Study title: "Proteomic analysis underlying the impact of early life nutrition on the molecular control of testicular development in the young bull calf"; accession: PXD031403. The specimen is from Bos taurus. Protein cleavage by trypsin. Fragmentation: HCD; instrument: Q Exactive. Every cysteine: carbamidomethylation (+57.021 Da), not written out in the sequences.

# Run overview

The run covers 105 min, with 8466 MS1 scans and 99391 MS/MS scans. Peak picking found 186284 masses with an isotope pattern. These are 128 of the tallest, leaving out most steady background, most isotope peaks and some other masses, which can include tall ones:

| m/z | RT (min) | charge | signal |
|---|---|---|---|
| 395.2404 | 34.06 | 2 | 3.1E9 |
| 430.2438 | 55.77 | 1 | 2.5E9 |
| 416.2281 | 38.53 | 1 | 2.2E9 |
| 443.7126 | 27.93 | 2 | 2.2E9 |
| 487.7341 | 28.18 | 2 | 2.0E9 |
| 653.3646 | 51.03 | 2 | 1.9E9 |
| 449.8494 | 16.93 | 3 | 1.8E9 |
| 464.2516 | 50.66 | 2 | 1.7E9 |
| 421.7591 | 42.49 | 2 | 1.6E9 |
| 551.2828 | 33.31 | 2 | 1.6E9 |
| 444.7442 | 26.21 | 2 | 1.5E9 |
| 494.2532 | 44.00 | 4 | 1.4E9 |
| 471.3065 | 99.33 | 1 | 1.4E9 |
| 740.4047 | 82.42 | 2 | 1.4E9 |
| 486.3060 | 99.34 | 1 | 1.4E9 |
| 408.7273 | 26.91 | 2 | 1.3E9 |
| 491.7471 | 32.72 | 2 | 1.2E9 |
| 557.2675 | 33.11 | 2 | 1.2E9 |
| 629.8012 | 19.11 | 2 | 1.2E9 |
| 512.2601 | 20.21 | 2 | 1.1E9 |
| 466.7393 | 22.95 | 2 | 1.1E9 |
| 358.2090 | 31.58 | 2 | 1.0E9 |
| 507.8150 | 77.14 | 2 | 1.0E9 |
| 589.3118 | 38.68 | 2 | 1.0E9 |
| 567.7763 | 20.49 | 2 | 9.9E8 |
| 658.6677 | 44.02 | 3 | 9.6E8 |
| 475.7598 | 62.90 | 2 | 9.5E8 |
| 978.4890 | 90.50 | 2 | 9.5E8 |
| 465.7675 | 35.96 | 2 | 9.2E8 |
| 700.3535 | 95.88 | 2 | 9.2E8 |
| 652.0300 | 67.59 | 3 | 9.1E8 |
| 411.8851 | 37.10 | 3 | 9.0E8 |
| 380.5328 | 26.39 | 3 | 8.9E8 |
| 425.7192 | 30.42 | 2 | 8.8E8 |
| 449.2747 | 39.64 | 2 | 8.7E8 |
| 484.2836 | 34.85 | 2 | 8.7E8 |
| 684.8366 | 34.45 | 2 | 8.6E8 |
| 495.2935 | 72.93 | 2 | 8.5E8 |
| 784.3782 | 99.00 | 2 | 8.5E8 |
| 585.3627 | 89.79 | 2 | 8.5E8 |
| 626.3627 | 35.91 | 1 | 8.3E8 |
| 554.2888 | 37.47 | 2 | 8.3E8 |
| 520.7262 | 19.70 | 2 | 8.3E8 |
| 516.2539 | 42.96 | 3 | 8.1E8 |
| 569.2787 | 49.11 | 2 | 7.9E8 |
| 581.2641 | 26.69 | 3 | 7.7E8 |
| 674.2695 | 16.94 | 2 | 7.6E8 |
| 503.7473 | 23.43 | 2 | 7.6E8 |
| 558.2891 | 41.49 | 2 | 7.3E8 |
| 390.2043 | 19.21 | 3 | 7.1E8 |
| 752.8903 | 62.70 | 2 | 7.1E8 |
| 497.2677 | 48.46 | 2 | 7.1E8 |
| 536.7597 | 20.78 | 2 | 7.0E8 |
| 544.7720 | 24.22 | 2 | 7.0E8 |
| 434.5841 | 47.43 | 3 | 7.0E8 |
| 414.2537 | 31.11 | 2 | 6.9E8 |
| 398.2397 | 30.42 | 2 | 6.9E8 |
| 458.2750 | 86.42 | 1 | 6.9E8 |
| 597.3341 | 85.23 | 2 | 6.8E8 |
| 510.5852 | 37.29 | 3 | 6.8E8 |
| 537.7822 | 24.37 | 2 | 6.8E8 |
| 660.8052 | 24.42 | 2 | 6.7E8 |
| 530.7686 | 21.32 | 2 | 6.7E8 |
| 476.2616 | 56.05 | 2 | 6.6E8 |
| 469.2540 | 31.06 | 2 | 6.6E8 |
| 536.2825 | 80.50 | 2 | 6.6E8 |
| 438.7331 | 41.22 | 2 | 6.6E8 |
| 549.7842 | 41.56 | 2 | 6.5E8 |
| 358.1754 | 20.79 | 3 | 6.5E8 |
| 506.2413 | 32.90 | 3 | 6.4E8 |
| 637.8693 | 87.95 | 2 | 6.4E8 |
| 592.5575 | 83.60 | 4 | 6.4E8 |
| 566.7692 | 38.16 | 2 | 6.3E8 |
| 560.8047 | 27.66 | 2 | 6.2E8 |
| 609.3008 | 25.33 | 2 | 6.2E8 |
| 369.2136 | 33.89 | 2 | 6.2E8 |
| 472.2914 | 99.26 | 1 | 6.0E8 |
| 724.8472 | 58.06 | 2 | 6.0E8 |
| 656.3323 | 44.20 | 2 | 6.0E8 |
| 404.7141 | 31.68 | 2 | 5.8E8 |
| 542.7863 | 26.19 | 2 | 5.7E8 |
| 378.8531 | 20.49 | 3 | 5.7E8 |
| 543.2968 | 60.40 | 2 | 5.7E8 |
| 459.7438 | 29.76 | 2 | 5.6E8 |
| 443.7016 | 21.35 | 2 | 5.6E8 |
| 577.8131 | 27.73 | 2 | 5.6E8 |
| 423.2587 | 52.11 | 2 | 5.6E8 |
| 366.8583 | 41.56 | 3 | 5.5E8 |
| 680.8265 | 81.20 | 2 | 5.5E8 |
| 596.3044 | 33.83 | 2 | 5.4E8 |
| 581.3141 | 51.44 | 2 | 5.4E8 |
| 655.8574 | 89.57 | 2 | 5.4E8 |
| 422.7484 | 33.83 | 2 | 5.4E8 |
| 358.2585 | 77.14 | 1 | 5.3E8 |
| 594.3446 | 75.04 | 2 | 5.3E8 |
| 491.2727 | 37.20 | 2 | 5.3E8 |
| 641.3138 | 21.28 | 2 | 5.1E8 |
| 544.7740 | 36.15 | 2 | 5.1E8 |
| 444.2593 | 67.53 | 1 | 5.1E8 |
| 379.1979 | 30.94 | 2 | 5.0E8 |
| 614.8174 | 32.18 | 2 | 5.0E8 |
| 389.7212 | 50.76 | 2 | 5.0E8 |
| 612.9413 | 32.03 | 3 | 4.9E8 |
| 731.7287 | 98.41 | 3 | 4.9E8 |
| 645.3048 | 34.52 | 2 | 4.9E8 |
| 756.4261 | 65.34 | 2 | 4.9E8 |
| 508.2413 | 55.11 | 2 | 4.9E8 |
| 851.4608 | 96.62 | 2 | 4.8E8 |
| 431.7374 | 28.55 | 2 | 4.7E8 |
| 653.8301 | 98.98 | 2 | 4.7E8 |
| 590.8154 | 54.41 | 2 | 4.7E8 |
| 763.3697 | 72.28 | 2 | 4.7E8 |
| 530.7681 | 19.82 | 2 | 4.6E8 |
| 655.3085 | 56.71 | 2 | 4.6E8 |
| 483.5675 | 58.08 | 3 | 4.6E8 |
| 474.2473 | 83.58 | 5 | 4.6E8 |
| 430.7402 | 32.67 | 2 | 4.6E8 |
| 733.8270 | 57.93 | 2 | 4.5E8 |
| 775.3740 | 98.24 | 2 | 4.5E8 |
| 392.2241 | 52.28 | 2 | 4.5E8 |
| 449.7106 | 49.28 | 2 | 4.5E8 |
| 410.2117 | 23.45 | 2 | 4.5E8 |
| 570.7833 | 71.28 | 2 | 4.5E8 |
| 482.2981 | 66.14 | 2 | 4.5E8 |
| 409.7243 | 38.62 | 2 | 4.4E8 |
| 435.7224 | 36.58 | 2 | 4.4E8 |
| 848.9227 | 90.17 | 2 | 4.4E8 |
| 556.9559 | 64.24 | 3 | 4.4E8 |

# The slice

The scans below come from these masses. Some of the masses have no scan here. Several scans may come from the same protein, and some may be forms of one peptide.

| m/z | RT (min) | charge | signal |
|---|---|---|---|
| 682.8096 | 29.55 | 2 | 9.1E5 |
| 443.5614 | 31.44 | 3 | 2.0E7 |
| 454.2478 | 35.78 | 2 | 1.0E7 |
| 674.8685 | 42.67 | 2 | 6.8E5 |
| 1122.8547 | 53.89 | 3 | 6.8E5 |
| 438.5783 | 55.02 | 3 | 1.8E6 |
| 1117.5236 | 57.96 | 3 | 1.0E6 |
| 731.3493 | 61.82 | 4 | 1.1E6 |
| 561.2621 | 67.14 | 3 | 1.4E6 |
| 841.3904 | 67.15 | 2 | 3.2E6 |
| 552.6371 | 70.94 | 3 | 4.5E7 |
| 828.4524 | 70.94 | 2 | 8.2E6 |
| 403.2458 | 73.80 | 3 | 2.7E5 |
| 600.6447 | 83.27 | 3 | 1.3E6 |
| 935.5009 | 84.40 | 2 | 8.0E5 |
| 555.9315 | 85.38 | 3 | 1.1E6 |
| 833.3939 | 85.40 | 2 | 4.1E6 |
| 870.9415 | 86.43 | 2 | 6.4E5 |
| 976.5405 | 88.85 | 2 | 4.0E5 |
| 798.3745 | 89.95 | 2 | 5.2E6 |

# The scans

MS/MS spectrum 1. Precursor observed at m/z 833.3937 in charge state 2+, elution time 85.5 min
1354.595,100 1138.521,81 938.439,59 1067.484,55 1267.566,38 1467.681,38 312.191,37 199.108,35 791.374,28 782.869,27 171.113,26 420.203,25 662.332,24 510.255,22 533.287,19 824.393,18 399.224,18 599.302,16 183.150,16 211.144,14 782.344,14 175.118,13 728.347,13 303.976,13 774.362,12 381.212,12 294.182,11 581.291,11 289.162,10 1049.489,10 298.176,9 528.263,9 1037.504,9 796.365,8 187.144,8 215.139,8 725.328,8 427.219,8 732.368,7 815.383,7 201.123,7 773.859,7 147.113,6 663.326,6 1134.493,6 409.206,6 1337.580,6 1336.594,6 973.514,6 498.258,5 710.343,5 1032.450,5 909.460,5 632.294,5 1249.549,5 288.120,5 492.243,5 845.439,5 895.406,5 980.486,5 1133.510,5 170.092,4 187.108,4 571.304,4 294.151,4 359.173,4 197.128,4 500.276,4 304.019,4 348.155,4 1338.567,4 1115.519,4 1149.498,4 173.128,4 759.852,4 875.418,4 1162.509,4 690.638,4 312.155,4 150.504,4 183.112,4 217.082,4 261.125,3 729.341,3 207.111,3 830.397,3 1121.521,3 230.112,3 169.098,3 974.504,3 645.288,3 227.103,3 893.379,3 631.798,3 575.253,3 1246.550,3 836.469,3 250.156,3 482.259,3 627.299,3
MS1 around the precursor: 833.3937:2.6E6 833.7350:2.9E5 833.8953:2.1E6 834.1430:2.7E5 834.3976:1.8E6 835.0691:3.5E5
Fragment annotation:
175.12  y1
289.16  y2
420.20  y3
533.29  y4
662.33  y5
791.37  y6
938.44  y7
1067.48  y8
1138.52  y9
1267.57  y10
1354.60  y11
1467.68  y12
782.87  y13(2+)
199.11  b2
312.19  b3
399.22  b4
528.26  b5
599.30  b6
728.35  b7
875.42  b8
1133.51  b10
1249.55  y10-H2O
1336.59  y11-H2O
1337.58  y11-NH3
773.86  y13-H2O(2+)
774.36  y13-NH3(2+)
294.18  b3-H2O
381.21  b4-H2O
510.26  b5-H2O
581.29  b6-H2O
710.34  b7-H2O
171.11  a2
500.28  a5
824.39  prec-H2O(2+)
173.13  internal LS-CO
183.11  internal LS-H2O
183.15  internal PL-CO
201.12  internal LS
211.14  internal PL
217.08  internal SE
288.12  internal SEA
298.18  internal PLS
348.16  internal AEF
359.17  internal IMN
427.22  internal PLSE
498.26  internal PLSEA
627.30  internal PLSEAE
Candidate: TPLSEAEFEEIMNR - confident, 99%

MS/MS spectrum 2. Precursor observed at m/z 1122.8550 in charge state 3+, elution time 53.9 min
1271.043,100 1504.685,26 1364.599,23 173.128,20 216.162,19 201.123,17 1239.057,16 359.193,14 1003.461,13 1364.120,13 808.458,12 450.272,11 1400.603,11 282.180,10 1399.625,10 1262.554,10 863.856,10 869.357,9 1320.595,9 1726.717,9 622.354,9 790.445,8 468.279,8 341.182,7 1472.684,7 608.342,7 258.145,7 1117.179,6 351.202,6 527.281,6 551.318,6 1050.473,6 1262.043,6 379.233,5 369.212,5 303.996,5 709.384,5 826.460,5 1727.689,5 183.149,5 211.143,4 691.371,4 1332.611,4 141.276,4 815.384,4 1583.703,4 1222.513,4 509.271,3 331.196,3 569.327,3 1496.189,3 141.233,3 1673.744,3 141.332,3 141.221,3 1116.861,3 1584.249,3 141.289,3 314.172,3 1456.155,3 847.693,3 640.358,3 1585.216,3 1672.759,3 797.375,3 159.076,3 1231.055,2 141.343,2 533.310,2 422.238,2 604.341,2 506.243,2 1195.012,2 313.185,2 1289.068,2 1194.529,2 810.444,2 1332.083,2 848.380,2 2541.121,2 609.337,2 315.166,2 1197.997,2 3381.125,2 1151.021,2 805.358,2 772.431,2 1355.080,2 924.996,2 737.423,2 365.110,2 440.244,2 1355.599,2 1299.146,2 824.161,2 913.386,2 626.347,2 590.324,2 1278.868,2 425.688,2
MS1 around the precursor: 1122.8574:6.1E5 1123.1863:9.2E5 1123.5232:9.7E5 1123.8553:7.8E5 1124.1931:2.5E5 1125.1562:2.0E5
Fragment annotation:
506.24  y4
869.36  y7
1726.72  y15
863.86  y15(2+)
913.39  y16(2+)
1222.51  y23(2+)
2541.12  y24
1271.04  y24(2+)
1320.60  y25(2+)
1364.12  y26(2+)
1399.63  y27(2+)
1456.16  y28(2+)
1504.69  y29(2+)
1583.70  y31(2+)
201.12  b2
258.15  b3
359.19  b4
569.33  b6
640.36  b7
826.46  b9
805.36  y7-CH4SO
1262.04  y24-H2O(2+)
1262.55  y24-NH3(2+)
1355.08  y26-H2O(2+)
1355.60  y26-NH3(2+)
1496.19  y29-NH3(2+)
341.18  b4-H2O
551.32  b6-H2O
622.35  b7-H2O
709.38  b8-H2O
808.46  b9-H2O
1472.68  b30-H2O(2+)
173.13  a2
331.20  a4
1116.86  prec-H2O(3+)
1117.18  prec-NH3(3+)
159.08  internal GT
183.15  internal PL-CO
211.14  internal PL
282.18  internal PLA
369.21  internal GTPL
468.28  internal PLASV
Candidate: TVGTPLASVPGSTNTGTVPGSERESDSM(+15.99)ETEEK - probable, 90%

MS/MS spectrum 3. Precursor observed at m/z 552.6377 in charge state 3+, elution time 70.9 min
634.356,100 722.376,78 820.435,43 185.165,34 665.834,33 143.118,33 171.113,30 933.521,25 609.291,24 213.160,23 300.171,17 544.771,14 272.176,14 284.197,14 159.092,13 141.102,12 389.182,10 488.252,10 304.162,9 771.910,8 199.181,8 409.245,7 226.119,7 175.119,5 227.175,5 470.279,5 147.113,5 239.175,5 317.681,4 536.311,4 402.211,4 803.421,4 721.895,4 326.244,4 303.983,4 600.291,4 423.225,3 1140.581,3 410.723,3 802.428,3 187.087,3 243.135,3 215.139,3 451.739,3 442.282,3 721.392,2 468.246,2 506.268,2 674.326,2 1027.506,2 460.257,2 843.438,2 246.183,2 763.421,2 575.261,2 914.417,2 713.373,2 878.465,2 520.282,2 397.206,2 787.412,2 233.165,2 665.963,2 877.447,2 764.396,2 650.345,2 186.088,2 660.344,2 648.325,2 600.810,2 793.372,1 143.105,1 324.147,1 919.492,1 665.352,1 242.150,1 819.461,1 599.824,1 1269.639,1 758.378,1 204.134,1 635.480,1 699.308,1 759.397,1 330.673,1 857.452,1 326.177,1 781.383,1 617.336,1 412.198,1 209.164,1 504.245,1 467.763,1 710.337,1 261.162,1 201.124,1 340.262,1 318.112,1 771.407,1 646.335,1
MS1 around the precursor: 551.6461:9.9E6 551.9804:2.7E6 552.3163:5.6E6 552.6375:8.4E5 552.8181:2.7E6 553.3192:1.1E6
Fragment annotation:
175.12  y1
304.16  y2
504.25  y4
660.34  y5
330.67  y5(2+)
451.74  y7(2+)
544.77  y9(2+)
609.29  y10(2+)
665.83  y11(2+)
722.38  y12(2+)
771.91  y13(2+)
213.16  b2
326.24  b3
600.29  y10-H2O(2+)
713.37  y12-H2O(2+)
185.17  a2
Candidate: LVILEGELERAEER - confident, 99%
Likely co-fragmented peptide: AVIWPQYVK (2+, m/z 552.32): y1 147.11, b2 171.11, y2 246.18, b3 284.20, y3 409.25, b4 470.28, y5 634.36, y6 820.44, y7 933.52

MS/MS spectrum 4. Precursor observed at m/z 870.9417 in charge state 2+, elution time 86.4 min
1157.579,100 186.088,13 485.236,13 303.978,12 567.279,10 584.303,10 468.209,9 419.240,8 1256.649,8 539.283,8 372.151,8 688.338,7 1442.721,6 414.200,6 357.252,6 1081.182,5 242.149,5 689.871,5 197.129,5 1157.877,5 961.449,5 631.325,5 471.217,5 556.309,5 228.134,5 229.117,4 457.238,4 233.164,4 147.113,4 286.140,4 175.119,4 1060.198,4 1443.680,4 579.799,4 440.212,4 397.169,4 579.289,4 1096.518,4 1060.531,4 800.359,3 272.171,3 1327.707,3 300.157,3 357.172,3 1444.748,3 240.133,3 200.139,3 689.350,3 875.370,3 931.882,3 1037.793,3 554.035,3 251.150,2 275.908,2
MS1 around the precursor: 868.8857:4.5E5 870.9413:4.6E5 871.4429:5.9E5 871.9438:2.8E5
Fragment annotation:
175.12  y1
272.17  y2
419.24  y3
631.33  y5
688.34  y6
961.45  y8
1060.53  y9
1157.58  y10
579.29  y10(2+)
1256.65  y11
1327.71  y12
1442.72  y13
186.09  b2
414.20  b4
485.24  b5
584.30  b6
397.17  b4-NH3
468.21  b5-NH3
567.28  b6-NH3
457.24  a5
556.31  a6
197.13  internal VP
200.14  internal NI-CO
228.13  internal NI
229.12  internal ID
286.14  internal DAV
300.16  internal IDA
Candidate: ANIDAVPVCIGPDFPR - confident, 99%

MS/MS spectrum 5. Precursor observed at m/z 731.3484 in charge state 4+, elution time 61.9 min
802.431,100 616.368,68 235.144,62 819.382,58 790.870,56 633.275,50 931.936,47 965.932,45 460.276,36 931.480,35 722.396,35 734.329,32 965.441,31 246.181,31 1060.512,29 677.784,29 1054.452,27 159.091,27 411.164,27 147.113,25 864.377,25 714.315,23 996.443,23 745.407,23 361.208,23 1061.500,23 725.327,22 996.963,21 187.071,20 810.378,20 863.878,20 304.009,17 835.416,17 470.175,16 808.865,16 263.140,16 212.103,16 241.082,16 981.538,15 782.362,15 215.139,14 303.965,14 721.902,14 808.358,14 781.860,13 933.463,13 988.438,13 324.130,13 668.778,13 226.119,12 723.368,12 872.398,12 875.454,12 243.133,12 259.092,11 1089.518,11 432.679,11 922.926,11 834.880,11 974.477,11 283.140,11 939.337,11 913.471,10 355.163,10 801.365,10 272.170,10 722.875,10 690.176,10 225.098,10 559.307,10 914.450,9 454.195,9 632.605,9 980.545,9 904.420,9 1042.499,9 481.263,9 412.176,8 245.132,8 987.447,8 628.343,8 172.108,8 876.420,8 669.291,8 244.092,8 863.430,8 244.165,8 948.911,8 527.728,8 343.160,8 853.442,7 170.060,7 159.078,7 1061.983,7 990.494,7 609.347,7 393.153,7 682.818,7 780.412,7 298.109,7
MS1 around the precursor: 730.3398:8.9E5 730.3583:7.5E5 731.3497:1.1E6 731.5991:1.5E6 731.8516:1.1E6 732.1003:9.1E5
Fragment annotation:
147.11  y1
246.18  y2
361.21  y3
460.28  y4
616.37  y6
745.41  y7
802.43  y8
931.48  y9
1060.51  y10
853.44  y16(2+)
187.07  b2
324.13  b3
411.16  b4
1054.45  b11
527.73  b11(2+)
677.78  b13(2+)
734.33  b14(2+)
790.87  b15(2+)
819.38  b16(2+)
931.94  b18(2+)
913.47  y9-H2O
914.45  y9-NH3
1042.50  y10-H2O
393.15  b4-H2O
432.68  b9-H2O(2+)
668.78  b13-H2O(2+)
725.33  b14-H2O(2+)
781.86  b15-H2O(2+)
810.38  b16-H2O(2+)
922.93  b18-H2O(2+)
987.45  b19-H2O(2+)
159.08  a2
225.10  internal HS
226.12  internal PQ
241.08  internal EE-H2O
244.09  internal GEG
259.09  internal EE
283.14  internal GPQ
343.16  internal GEGV
355.16  internal PQE
782.36  b15-H2O(2+) 13C
Candidate: EGHSPEGSTATYHLLGPQEEGEGVVDVK - confident, 99%

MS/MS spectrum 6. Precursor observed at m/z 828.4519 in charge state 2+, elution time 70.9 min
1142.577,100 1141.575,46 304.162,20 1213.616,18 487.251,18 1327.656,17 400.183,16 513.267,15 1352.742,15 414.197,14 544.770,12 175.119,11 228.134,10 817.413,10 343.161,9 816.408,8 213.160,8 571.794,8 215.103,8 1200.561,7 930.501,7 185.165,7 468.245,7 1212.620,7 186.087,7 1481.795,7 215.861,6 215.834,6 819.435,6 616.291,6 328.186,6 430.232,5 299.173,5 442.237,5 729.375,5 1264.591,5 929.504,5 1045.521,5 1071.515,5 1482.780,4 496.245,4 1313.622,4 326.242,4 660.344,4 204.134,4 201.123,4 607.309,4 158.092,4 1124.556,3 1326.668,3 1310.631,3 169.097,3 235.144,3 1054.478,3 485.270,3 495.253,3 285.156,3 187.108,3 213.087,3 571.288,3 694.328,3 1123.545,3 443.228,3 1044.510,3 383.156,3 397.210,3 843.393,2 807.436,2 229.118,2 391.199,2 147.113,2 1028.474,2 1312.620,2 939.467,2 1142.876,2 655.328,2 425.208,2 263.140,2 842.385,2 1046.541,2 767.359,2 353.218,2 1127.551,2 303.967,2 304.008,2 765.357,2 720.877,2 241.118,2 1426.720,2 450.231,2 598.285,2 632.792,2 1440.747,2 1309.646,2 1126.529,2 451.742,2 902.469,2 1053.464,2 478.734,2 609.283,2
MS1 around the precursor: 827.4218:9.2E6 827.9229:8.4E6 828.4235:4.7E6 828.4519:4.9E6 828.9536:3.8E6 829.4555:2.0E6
Same neutral mass as scan 3, in a different charge state and at about the same time. Recurring here: scan 3's b2, b3, y1, y2, y5, y7(2+) and y9(2+).
Fragment annotation:
175.12  y1
304.16  y2
660.34  y5
902.47  y7
451.74  y7(2+)
544.77  y9(2+)
213.16  b2
326.24  b3
1352.74  b12
1481.80  b13
158.09  y1-NH3
443.23  y7-NH3(2+)
1071.52  y9-NH3
1200.56  y10-NH3
1313.62  y11-NH3
1426.72  y12-NH3
185.17  a2
Candidate: LVILEGELERAEER - confident, 99%
Likely co-fragmented peptide: VDINAPDLSLEGPEGK (2+, m/z 827.42): y1 147.11, y2 204.13, b2 215.10, b3 328.19, y4 430.23, y5 487.25, b5 513.27, y6 616.29, y7 729.38, y8 816.41, y11 1141.58

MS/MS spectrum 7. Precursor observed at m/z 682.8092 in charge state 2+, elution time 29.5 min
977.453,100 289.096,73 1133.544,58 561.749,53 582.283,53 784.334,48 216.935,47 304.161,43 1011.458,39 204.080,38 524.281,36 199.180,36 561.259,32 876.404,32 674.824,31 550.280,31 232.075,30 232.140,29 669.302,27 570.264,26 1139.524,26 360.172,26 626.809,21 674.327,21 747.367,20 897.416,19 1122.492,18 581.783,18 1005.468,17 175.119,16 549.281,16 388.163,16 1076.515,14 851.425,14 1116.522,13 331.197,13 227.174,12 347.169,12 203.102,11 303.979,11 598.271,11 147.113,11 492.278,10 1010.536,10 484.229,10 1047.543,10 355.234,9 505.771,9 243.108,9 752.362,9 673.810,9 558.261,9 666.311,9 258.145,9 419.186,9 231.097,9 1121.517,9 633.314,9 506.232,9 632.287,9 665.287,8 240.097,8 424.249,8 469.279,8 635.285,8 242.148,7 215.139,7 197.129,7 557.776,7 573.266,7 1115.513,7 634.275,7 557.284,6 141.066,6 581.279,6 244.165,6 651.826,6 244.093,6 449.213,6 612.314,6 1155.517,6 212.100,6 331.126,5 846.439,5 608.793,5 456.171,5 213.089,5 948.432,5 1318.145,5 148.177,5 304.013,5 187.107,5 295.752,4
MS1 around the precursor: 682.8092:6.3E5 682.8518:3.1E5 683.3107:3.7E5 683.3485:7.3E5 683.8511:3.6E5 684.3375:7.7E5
Fragment annotation:
175.12  y1
304.16  y2
419.19  y3
633.31  y5
747.37  y6
876.40  y7
977.45  y8
1076.52  y9
1133.54  y10
232.08  b2
289.10  b3
388.16  b4
1116.52  y10-NH3
204.08  a2
360.17  a4
673.81  prec-H2O(2+)
258.15  internal GVT
Candidate: CAGVTENTIDER - confident, 99%
Likely co-fragmented peptide: LIQNLDANHDGR (2+, m/z 683.35): b2 227.17, y2 232.14, y3 347.17, b3 355.23, b4 469.28, y4 484.23, y5 598.27, y6 669.30, y7 784.33, y8 897.42, y9 1011.46, y10 1139.52

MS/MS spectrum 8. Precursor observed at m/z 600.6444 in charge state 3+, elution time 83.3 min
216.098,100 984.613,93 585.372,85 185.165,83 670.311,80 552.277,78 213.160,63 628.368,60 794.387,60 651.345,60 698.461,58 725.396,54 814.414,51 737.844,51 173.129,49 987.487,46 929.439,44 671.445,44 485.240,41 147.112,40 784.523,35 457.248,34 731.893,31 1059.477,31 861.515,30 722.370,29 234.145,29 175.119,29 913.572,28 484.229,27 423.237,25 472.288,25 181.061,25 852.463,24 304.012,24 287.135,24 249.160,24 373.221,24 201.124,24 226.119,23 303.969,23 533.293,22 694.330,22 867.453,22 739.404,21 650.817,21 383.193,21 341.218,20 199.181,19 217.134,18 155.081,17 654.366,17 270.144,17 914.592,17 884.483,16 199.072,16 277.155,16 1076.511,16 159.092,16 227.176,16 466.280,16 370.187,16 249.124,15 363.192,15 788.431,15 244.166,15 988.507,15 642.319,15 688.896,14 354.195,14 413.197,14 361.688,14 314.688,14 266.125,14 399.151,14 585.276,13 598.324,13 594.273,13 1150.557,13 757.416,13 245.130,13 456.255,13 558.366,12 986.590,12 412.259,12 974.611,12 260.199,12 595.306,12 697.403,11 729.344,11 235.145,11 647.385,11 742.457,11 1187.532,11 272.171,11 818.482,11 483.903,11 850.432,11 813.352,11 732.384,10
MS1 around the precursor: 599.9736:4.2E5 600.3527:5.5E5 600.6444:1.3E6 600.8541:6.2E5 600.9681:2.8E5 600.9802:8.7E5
Fragment annotation:
147.11  y1
234.15  y2
363.19  y3
533.29  y5
1187.53  y10
594.27  y10(2+)
650.82  y11(2+)
694.33  y12(2+)
737.84  y13(2+)
794.39  y14(2+)
213.16  b2
185.17  a2
Candidate: VLISSLQ(+0.98)DCLHGIESK - possible, 40%

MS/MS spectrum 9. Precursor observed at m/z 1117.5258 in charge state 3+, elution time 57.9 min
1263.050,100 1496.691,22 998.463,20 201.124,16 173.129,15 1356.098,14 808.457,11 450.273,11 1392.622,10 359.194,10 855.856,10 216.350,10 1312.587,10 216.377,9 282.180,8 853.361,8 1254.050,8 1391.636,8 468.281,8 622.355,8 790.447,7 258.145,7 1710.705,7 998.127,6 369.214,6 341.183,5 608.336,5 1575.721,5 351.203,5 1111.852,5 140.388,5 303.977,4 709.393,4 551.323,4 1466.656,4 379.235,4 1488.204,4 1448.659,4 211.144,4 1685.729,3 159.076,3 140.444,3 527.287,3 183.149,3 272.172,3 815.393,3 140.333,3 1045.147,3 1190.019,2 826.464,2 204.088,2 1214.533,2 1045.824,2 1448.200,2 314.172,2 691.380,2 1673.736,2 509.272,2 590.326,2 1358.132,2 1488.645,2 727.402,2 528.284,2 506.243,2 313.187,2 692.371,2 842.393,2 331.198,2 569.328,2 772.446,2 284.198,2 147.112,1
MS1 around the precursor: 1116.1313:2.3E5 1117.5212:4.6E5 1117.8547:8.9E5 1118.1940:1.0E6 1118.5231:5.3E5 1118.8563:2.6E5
Relative to scan 2, this peptide measures about 15.99 Da lighter. The peaks in common include that scan's b2, b3, b4, b6, b9 and y4. Moved by the same mass, divided by the ion's charge: that scan's y7 to 853.36, y15 to 1710.71, y15(2+) to 855.86, y23(2+) to 1214.53, y24(2+) to 1263.05.
Fragment annotation:
147.11  y1
506.24  y4
853.36  y7
1710.71  y15
855.86  y15(2+)
1214.53  y23(2+)
1263.05  y24(2+)
1312.59  y25(2+)
1356.10  y26(2+)
1391.64  y27(2+)
1496.69  y29(2+)
1575.72  y31(2+)
201.12  b2
258.15  b3
359.19  b4
569.33  b6
727.40  b8
826.46  b9
1254.05  y24-H2O(2+)
341.18  b4-H2O
551.32  b6-H2O
622.36  b7-H2O
709.39  b8-H2O
808.46  b9-H2O
173.13  a2
331.20  a4
1111.85  prec-NH3(3+)
159.08  internal GT
183.15  internal PL-CO
211.14  internal PL
282.18  internal PLA
369.21  internal GTPL
468.28  internal PLASV
Candidate: TVGTPLASVPGSTNTGTVPGSERESDSMETEEK - probable, 90%

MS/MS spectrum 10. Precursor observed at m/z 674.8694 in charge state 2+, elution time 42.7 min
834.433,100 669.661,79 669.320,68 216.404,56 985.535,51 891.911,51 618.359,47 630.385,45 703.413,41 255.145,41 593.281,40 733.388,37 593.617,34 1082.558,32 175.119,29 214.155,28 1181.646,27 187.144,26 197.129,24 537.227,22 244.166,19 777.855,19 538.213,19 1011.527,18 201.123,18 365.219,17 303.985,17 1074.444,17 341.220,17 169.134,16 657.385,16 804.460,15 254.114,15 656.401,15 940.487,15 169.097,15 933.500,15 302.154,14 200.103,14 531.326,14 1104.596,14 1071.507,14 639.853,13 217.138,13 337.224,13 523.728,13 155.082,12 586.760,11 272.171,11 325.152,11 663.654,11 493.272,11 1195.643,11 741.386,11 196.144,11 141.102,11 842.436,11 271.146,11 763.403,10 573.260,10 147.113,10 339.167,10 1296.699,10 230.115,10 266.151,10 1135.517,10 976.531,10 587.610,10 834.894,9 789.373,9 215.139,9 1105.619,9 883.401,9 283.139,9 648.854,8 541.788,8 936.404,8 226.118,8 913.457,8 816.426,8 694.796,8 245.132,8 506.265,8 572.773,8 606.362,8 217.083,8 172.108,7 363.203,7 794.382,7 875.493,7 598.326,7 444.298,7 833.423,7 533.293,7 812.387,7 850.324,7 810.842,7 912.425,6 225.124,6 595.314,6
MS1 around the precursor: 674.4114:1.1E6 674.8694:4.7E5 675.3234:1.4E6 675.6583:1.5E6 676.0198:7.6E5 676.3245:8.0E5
Fragment annotation:
147.11  y1
244.17  y2
341.22  y3
606.36  y6
703.41  y7
804.46  y8
875.49  y9
976.53  y10
1104.60  y12
245.13  b2
302.15  b3
217.14  a2
Candidate: LMGATATPPPAPPK - probable, 90%
Likely co-fragmented peptide: QAAASATQTIAAAQHATSTPK (3+, m/z 675.68): b2 200.10, y5 533.29, y7 741.39, y9 940.49, y10 1011.53, y11 1082.56, y12 1195.64

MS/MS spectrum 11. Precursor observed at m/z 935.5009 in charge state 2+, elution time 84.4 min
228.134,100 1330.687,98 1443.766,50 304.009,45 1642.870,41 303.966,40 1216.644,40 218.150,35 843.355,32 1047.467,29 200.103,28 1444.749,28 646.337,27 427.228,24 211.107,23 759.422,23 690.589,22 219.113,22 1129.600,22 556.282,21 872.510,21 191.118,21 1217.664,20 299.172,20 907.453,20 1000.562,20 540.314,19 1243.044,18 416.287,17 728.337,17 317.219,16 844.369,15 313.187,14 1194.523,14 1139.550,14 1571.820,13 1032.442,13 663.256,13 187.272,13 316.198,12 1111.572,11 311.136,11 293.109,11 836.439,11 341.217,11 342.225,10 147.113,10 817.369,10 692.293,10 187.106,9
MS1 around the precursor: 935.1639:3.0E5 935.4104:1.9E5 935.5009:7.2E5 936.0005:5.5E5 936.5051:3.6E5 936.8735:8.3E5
Fragment annotation:
147.11  y1
218.15  y2
317.22  y3
416.29  y4
646.34  y6
759.42  y7
872.51  y8
1000.56  y9
1129.60  y10
1216.64  y11
1330.69  y12
1443.77  y13
1571.82  y14
1642.87  y15
228.13  b2
299.17  b3
427.23  b4
540.31  b5
1111.57  b10
211.11  b2-NH3
200.10  internal QA
313.19  internal AQL
Candidate: VQAQLNSEQLLDDVVAK - confident, 99%

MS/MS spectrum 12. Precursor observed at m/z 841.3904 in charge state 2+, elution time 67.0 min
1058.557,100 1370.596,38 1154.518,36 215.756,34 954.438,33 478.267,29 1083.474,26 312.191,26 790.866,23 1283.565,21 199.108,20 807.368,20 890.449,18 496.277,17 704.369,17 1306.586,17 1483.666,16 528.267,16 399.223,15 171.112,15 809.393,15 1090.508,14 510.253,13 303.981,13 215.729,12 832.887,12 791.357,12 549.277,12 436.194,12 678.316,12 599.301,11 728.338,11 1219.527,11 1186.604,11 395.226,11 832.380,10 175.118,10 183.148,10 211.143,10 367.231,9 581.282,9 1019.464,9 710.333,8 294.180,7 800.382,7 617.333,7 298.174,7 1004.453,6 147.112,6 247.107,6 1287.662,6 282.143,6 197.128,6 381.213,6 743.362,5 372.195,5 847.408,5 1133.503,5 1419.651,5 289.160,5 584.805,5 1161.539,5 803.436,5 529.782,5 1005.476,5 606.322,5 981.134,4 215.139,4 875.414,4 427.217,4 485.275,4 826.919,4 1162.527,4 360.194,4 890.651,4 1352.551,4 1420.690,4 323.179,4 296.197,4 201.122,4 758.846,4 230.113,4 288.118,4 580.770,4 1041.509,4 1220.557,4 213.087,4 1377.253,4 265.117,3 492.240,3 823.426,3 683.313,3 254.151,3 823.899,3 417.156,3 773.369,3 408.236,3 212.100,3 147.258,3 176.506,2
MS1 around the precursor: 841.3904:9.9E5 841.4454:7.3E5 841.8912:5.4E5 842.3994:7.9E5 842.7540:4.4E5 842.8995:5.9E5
Against scan 1, this peptide measures about 15.99 Da heavier. Recurring here: that scan's b4, b5, b6, b7, b8, b10, y1 and y2. Shifted by that mass: scan 1's y3 to 436.19, y4 to 549.28, y5 to 678.32, y6 to 807.37, y7 to 954.44.
Fragment annotation:
175.12  y1
289.16  y2
436.19  y3
549.28  y4
678.32  y5
807.37  y6
954.44  y7
1083.47  y8
1154.52  y9
1283.57  y10
1370.60  y11
1483.67  y12
790.87  y13(2+)
199.11  b2
312.19  b3
399.22  b4
528.27  b5
599.30  b6
728.34  b7
875.41  b8
1004.45  b9
1133.50  b10
372.20  y3-CH4SO
743.36  y6-CH4SO
1090.51  y9-CH4SO
1306.59  y11-CH4SO
294.18  b3-H2O
381.21  b4-H2O
510.25  b5-H2O
581.28  b6-H2O
710.33  b7-H2O
171.11  a2
809.39  prec-CH4SO(2+)
832.38  prec-H2O(2+)
832.89  prec-NH3(2+)
183.15  internal PL-CO
201.12  internal LS
211.14  internal PL
288.12  internal SEA
298.17  internal PLS
427.22  internal PLSE
Candidate: TPLSEAEFEEIM(+15.99)NR - confident, 99%

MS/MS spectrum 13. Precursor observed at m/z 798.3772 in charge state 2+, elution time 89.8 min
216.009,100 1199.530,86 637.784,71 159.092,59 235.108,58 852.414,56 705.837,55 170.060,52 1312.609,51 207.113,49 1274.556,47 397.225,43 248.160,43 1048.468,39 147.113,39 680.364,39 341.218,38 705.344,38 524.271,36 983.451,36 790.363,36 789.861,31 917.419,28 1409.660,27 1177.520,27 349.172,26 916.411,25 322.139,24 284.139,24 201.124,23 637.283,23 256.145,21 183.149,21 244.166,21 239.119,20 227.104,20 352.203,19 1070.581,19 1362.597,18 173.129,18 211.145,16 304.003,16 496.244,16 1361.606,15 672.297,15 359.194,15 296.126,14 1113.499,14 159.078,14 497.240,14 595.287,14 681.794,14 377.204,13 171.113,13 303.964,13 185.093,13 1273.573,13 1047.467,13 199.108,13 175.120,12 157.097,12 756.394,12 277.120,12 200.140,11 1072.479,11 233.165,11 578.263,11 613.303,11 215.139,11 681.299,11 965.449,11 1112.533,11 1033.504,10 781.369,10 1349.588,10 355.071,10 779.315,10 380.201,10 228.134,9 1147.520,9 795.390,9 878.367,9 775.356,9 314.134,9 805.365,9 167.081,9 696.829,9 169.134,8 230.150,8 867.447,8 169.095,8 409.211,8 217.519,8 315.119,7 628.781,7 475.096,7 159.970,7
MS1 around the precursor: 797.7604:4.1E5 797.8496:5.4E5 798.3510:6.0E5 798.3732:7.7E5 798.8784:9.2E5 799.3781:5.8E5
Fragment annotation:
147.11  y1
248.16  y2
377.20  y3
524.27  y4
680.36  y6
795.39  y7
852.41  y8
983.45  y9
1199.53  y11
1312.61  y12
1409.66  y13
705.34  y13(2+)
284.14  b2
397.23  b3
613.30  b5
1072.48  b10
230.15  y2-H2O
359.19  y3-H2O
965.45  y9-H2O
696.83  y13-NH3(2+)
595.29  b5-H2O
256.15  a2
789.86  prec-NH3(2+)
159.09  imm(W)
790.36  prec-NH3(2+) 13C
Candidate: WPLSEMGDGVFETK - confident, 99%
Likely co-fragmented peptide: YASPEMCFLFSDK (2+, m/z 797.85): b2 235.11, b3 322.14, y3 349.17, y4 496.24, y6 756.39, y8 1047.47

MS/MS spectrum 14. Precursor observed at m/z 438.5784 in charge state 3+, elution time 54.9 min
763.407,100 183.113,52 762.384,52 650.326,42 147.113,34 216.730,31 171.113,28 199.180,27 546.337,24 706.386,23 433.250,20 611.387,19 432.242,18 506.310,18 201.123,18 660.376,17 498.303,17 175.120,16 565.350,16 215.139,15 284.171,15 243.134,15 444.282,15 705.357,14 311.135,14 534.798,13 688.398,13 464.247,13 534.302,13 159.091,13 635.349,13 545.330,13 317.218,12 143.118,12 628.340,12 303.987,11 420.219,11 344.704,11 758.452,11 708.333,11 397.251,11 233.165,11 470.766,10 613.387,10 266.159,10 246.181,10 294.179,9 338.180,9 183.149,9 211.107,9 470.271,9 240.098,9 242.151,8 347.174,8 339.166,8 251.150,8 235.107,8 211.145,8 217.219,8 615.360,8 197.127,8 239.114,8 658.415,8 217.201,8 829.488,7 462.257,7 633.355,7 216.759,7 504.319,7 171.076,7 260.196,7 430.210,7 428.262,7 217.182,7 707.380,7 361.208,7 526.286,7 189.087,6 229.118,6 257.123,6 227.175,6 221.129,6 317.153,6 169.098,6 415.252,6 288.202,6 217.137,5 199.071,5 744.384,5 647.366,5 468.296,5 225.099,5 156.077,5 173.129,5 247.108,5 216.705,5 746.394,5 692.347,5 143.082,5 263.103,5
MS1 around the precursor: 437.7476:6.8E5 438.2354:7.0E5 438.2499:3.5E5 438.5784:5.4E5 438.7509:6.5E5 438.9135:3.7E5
Fragment annotation:
147.11  y1
284.17  y2
397.25  y3
498.30  y4
611.39  y5
758.45  y6
829.49  y7
415.25  y7(2+)
229.12  b2
266.16  y2-H2O
470.27  y8-H2O(2+)
470.77  y8-NH3(2+)
534.30  y9-H2O(2+)
534.80  y9-NH3(2+)
211.11  b2-H2O
339.17  b3-H2O
201.12  a2
Candidate: EVQQAFLTLHK - confident, 99%
Likely co-fragmented peptide: IGAEFLAR (2+, m/z 438.75): b2 171.11, y1 175.12, b3 242.15, y4 506.31, y5 635.35, y6 706.39, y7 763.41

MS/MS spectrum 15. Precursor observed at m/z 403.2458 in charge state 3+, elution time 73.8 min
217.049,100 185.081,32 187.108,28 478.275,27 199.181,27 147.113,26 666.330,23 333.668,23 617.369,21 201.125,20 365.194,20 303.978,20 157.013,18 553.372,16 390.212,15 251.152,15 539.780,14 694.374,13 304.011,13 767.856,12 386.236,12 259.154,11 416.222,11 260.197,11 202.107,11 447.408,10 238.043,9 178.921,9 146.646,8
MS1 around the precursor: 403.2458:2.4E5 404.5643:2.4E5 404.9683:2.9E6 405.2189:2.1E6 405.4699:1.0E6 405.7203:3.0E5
Fragment annotation:
147.11  y1
260.20  y2
617.37  y5
251.15  b2
365.19  b3
478.28  b4
553.37  y5-CH4SO
Candidate: IHNLIPIM(+15.99)LK - confident, 99%

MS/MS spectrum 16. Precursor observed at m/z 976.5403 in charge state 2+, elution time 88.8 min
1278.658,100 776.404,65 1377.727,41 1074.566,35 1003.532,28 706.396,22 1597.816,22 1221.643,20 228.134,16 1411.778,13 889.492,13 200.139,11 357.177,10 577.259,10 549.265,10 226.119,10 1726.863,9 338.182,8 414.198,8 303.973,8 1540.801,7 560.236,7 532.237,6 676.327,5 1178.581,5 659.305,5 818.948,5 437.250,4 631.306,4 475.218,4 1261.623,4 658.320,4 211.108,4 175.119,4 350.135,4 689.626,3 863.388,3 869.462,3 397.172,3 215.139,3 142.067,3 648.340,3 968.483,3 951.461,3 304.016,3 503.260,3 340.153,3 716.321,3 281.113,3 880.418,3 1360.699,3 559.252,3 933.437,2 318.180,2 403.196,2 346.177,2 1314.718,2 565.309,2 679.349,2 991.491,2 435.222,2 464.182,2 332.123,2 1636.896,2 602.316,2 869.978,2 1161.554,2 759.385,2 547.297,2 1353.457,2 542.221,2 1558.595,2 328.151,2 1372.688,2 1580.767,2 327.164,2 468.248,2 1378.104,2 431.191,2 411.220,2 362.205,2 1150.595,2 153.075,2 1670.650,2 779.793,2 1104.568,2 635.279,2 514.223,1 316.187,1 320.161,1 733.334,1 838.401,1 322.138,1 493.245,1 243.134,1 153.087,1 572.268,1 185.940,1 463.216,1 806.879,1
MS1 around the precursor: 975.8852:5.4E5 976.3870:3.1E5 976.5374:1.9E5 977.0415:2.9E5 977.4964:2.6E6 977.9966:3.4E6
Fragment annotation:
362.21  y3
991.49  y9
1104.57  y10
1314.72  y12
1411.78  y13
706.40  y13(2+)
1636.90  y15
818.95  y15(2+)
869.46  y16(2+)
215.14  b2
316.19  b3
Candidate: TLTPQPPLISNLDSISQK - probable, 90%
Likely co-fragmented peptide: NLEGYVGFANLPNQVYR (2+, m/z 977.50): y1 175.12, b2 228.13, y2 338.18, b3 357.18, b4 414.20, y3 437.25, y4 565.31, b5 577.26, b6 676.33, y5 679.35, y6 776.40, b8 880.42, y7 889.49, b9 951.46, y8 1003.53, y9 1074.57, b11 1178.58, y10 1221.64, y11 1278.66, y12 1377.73, y14 1597.82, y15 1726.86

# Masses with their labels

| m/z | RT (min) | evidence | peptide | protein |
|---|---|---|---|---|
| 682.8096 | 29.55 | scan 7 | CAGVTENTIDER | SPINT2 |
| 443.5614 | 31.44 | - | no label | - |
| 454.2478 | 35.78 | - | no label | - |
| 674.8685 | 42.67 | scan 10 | LMGATATPPPAPPK | FYTTD1 |
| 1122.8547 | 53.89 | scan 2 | TVGTPLASVPGSTNTGTVPGSERESDSM(+15.99)ETEEK | PSMD1 |
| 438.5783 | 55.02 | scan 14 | EVQQAFLTLHK | FTO |
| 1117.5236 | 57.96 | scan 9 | TVGTPLASVPGSTNTGTVPGSERESDSMETEEK | PSMD1 |
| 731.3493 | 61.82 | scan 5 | EGHSPEGSTATYHLLGPQEEGEGVVDVK | PEX14 |
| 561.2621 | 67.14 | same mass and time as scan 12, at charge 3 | TPLSEAEFEEIM(+15.99)NR | CPSF6 |
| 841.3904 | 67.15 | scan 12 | TPLSEAEFEEIM(+15.99)NR | CPSF6 |
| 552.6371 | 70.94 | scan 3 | LVILEGELERAEER | TPM4 |
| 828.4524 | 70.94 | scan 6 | LVILEGELERAEER | TPM4 |
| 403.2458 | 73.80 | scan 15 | IHNLIPIM(+15.99)LK | COQ8A |
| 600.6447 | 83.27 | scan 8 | VLISSLQ(+0.98)DCLHGIESK (only a guess) | CPSF6, if the peptide is right |
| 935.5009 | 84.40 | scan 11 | VQAQLNSEQLLDDVVAK | FYTTD1 |
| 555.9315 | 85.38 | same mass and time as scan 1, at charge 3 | TPLSEAEFEEIMNR | CPSF6 |
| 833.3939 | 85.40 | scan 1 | TPLSEAEFEEIMNR | CPSF6 |
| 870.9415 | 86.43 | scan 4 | ANIDAVPVCIGPDFPR | FTO |
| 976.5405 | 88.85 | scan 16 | TLTPQPPLISNLDSISQK | ANKS1A |
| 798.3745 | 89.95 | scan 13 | WPLSEMGDGVFETK | GLOD4 |

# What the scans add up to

- Scans 4 and 14: 2 peptides of Alpha-ketoglutarate-dependent dioxygenase FTO (FTO, A0AAA9TZA6). These scans cover residues 110-120 and 209-224 of its 551 residues.
- Scans 10 and 11: 2 peptides of UAP56-interacting factor (FYTTD1, Q17QU6). These scans cover residues 8-21 and 199-215 of its 318 residues.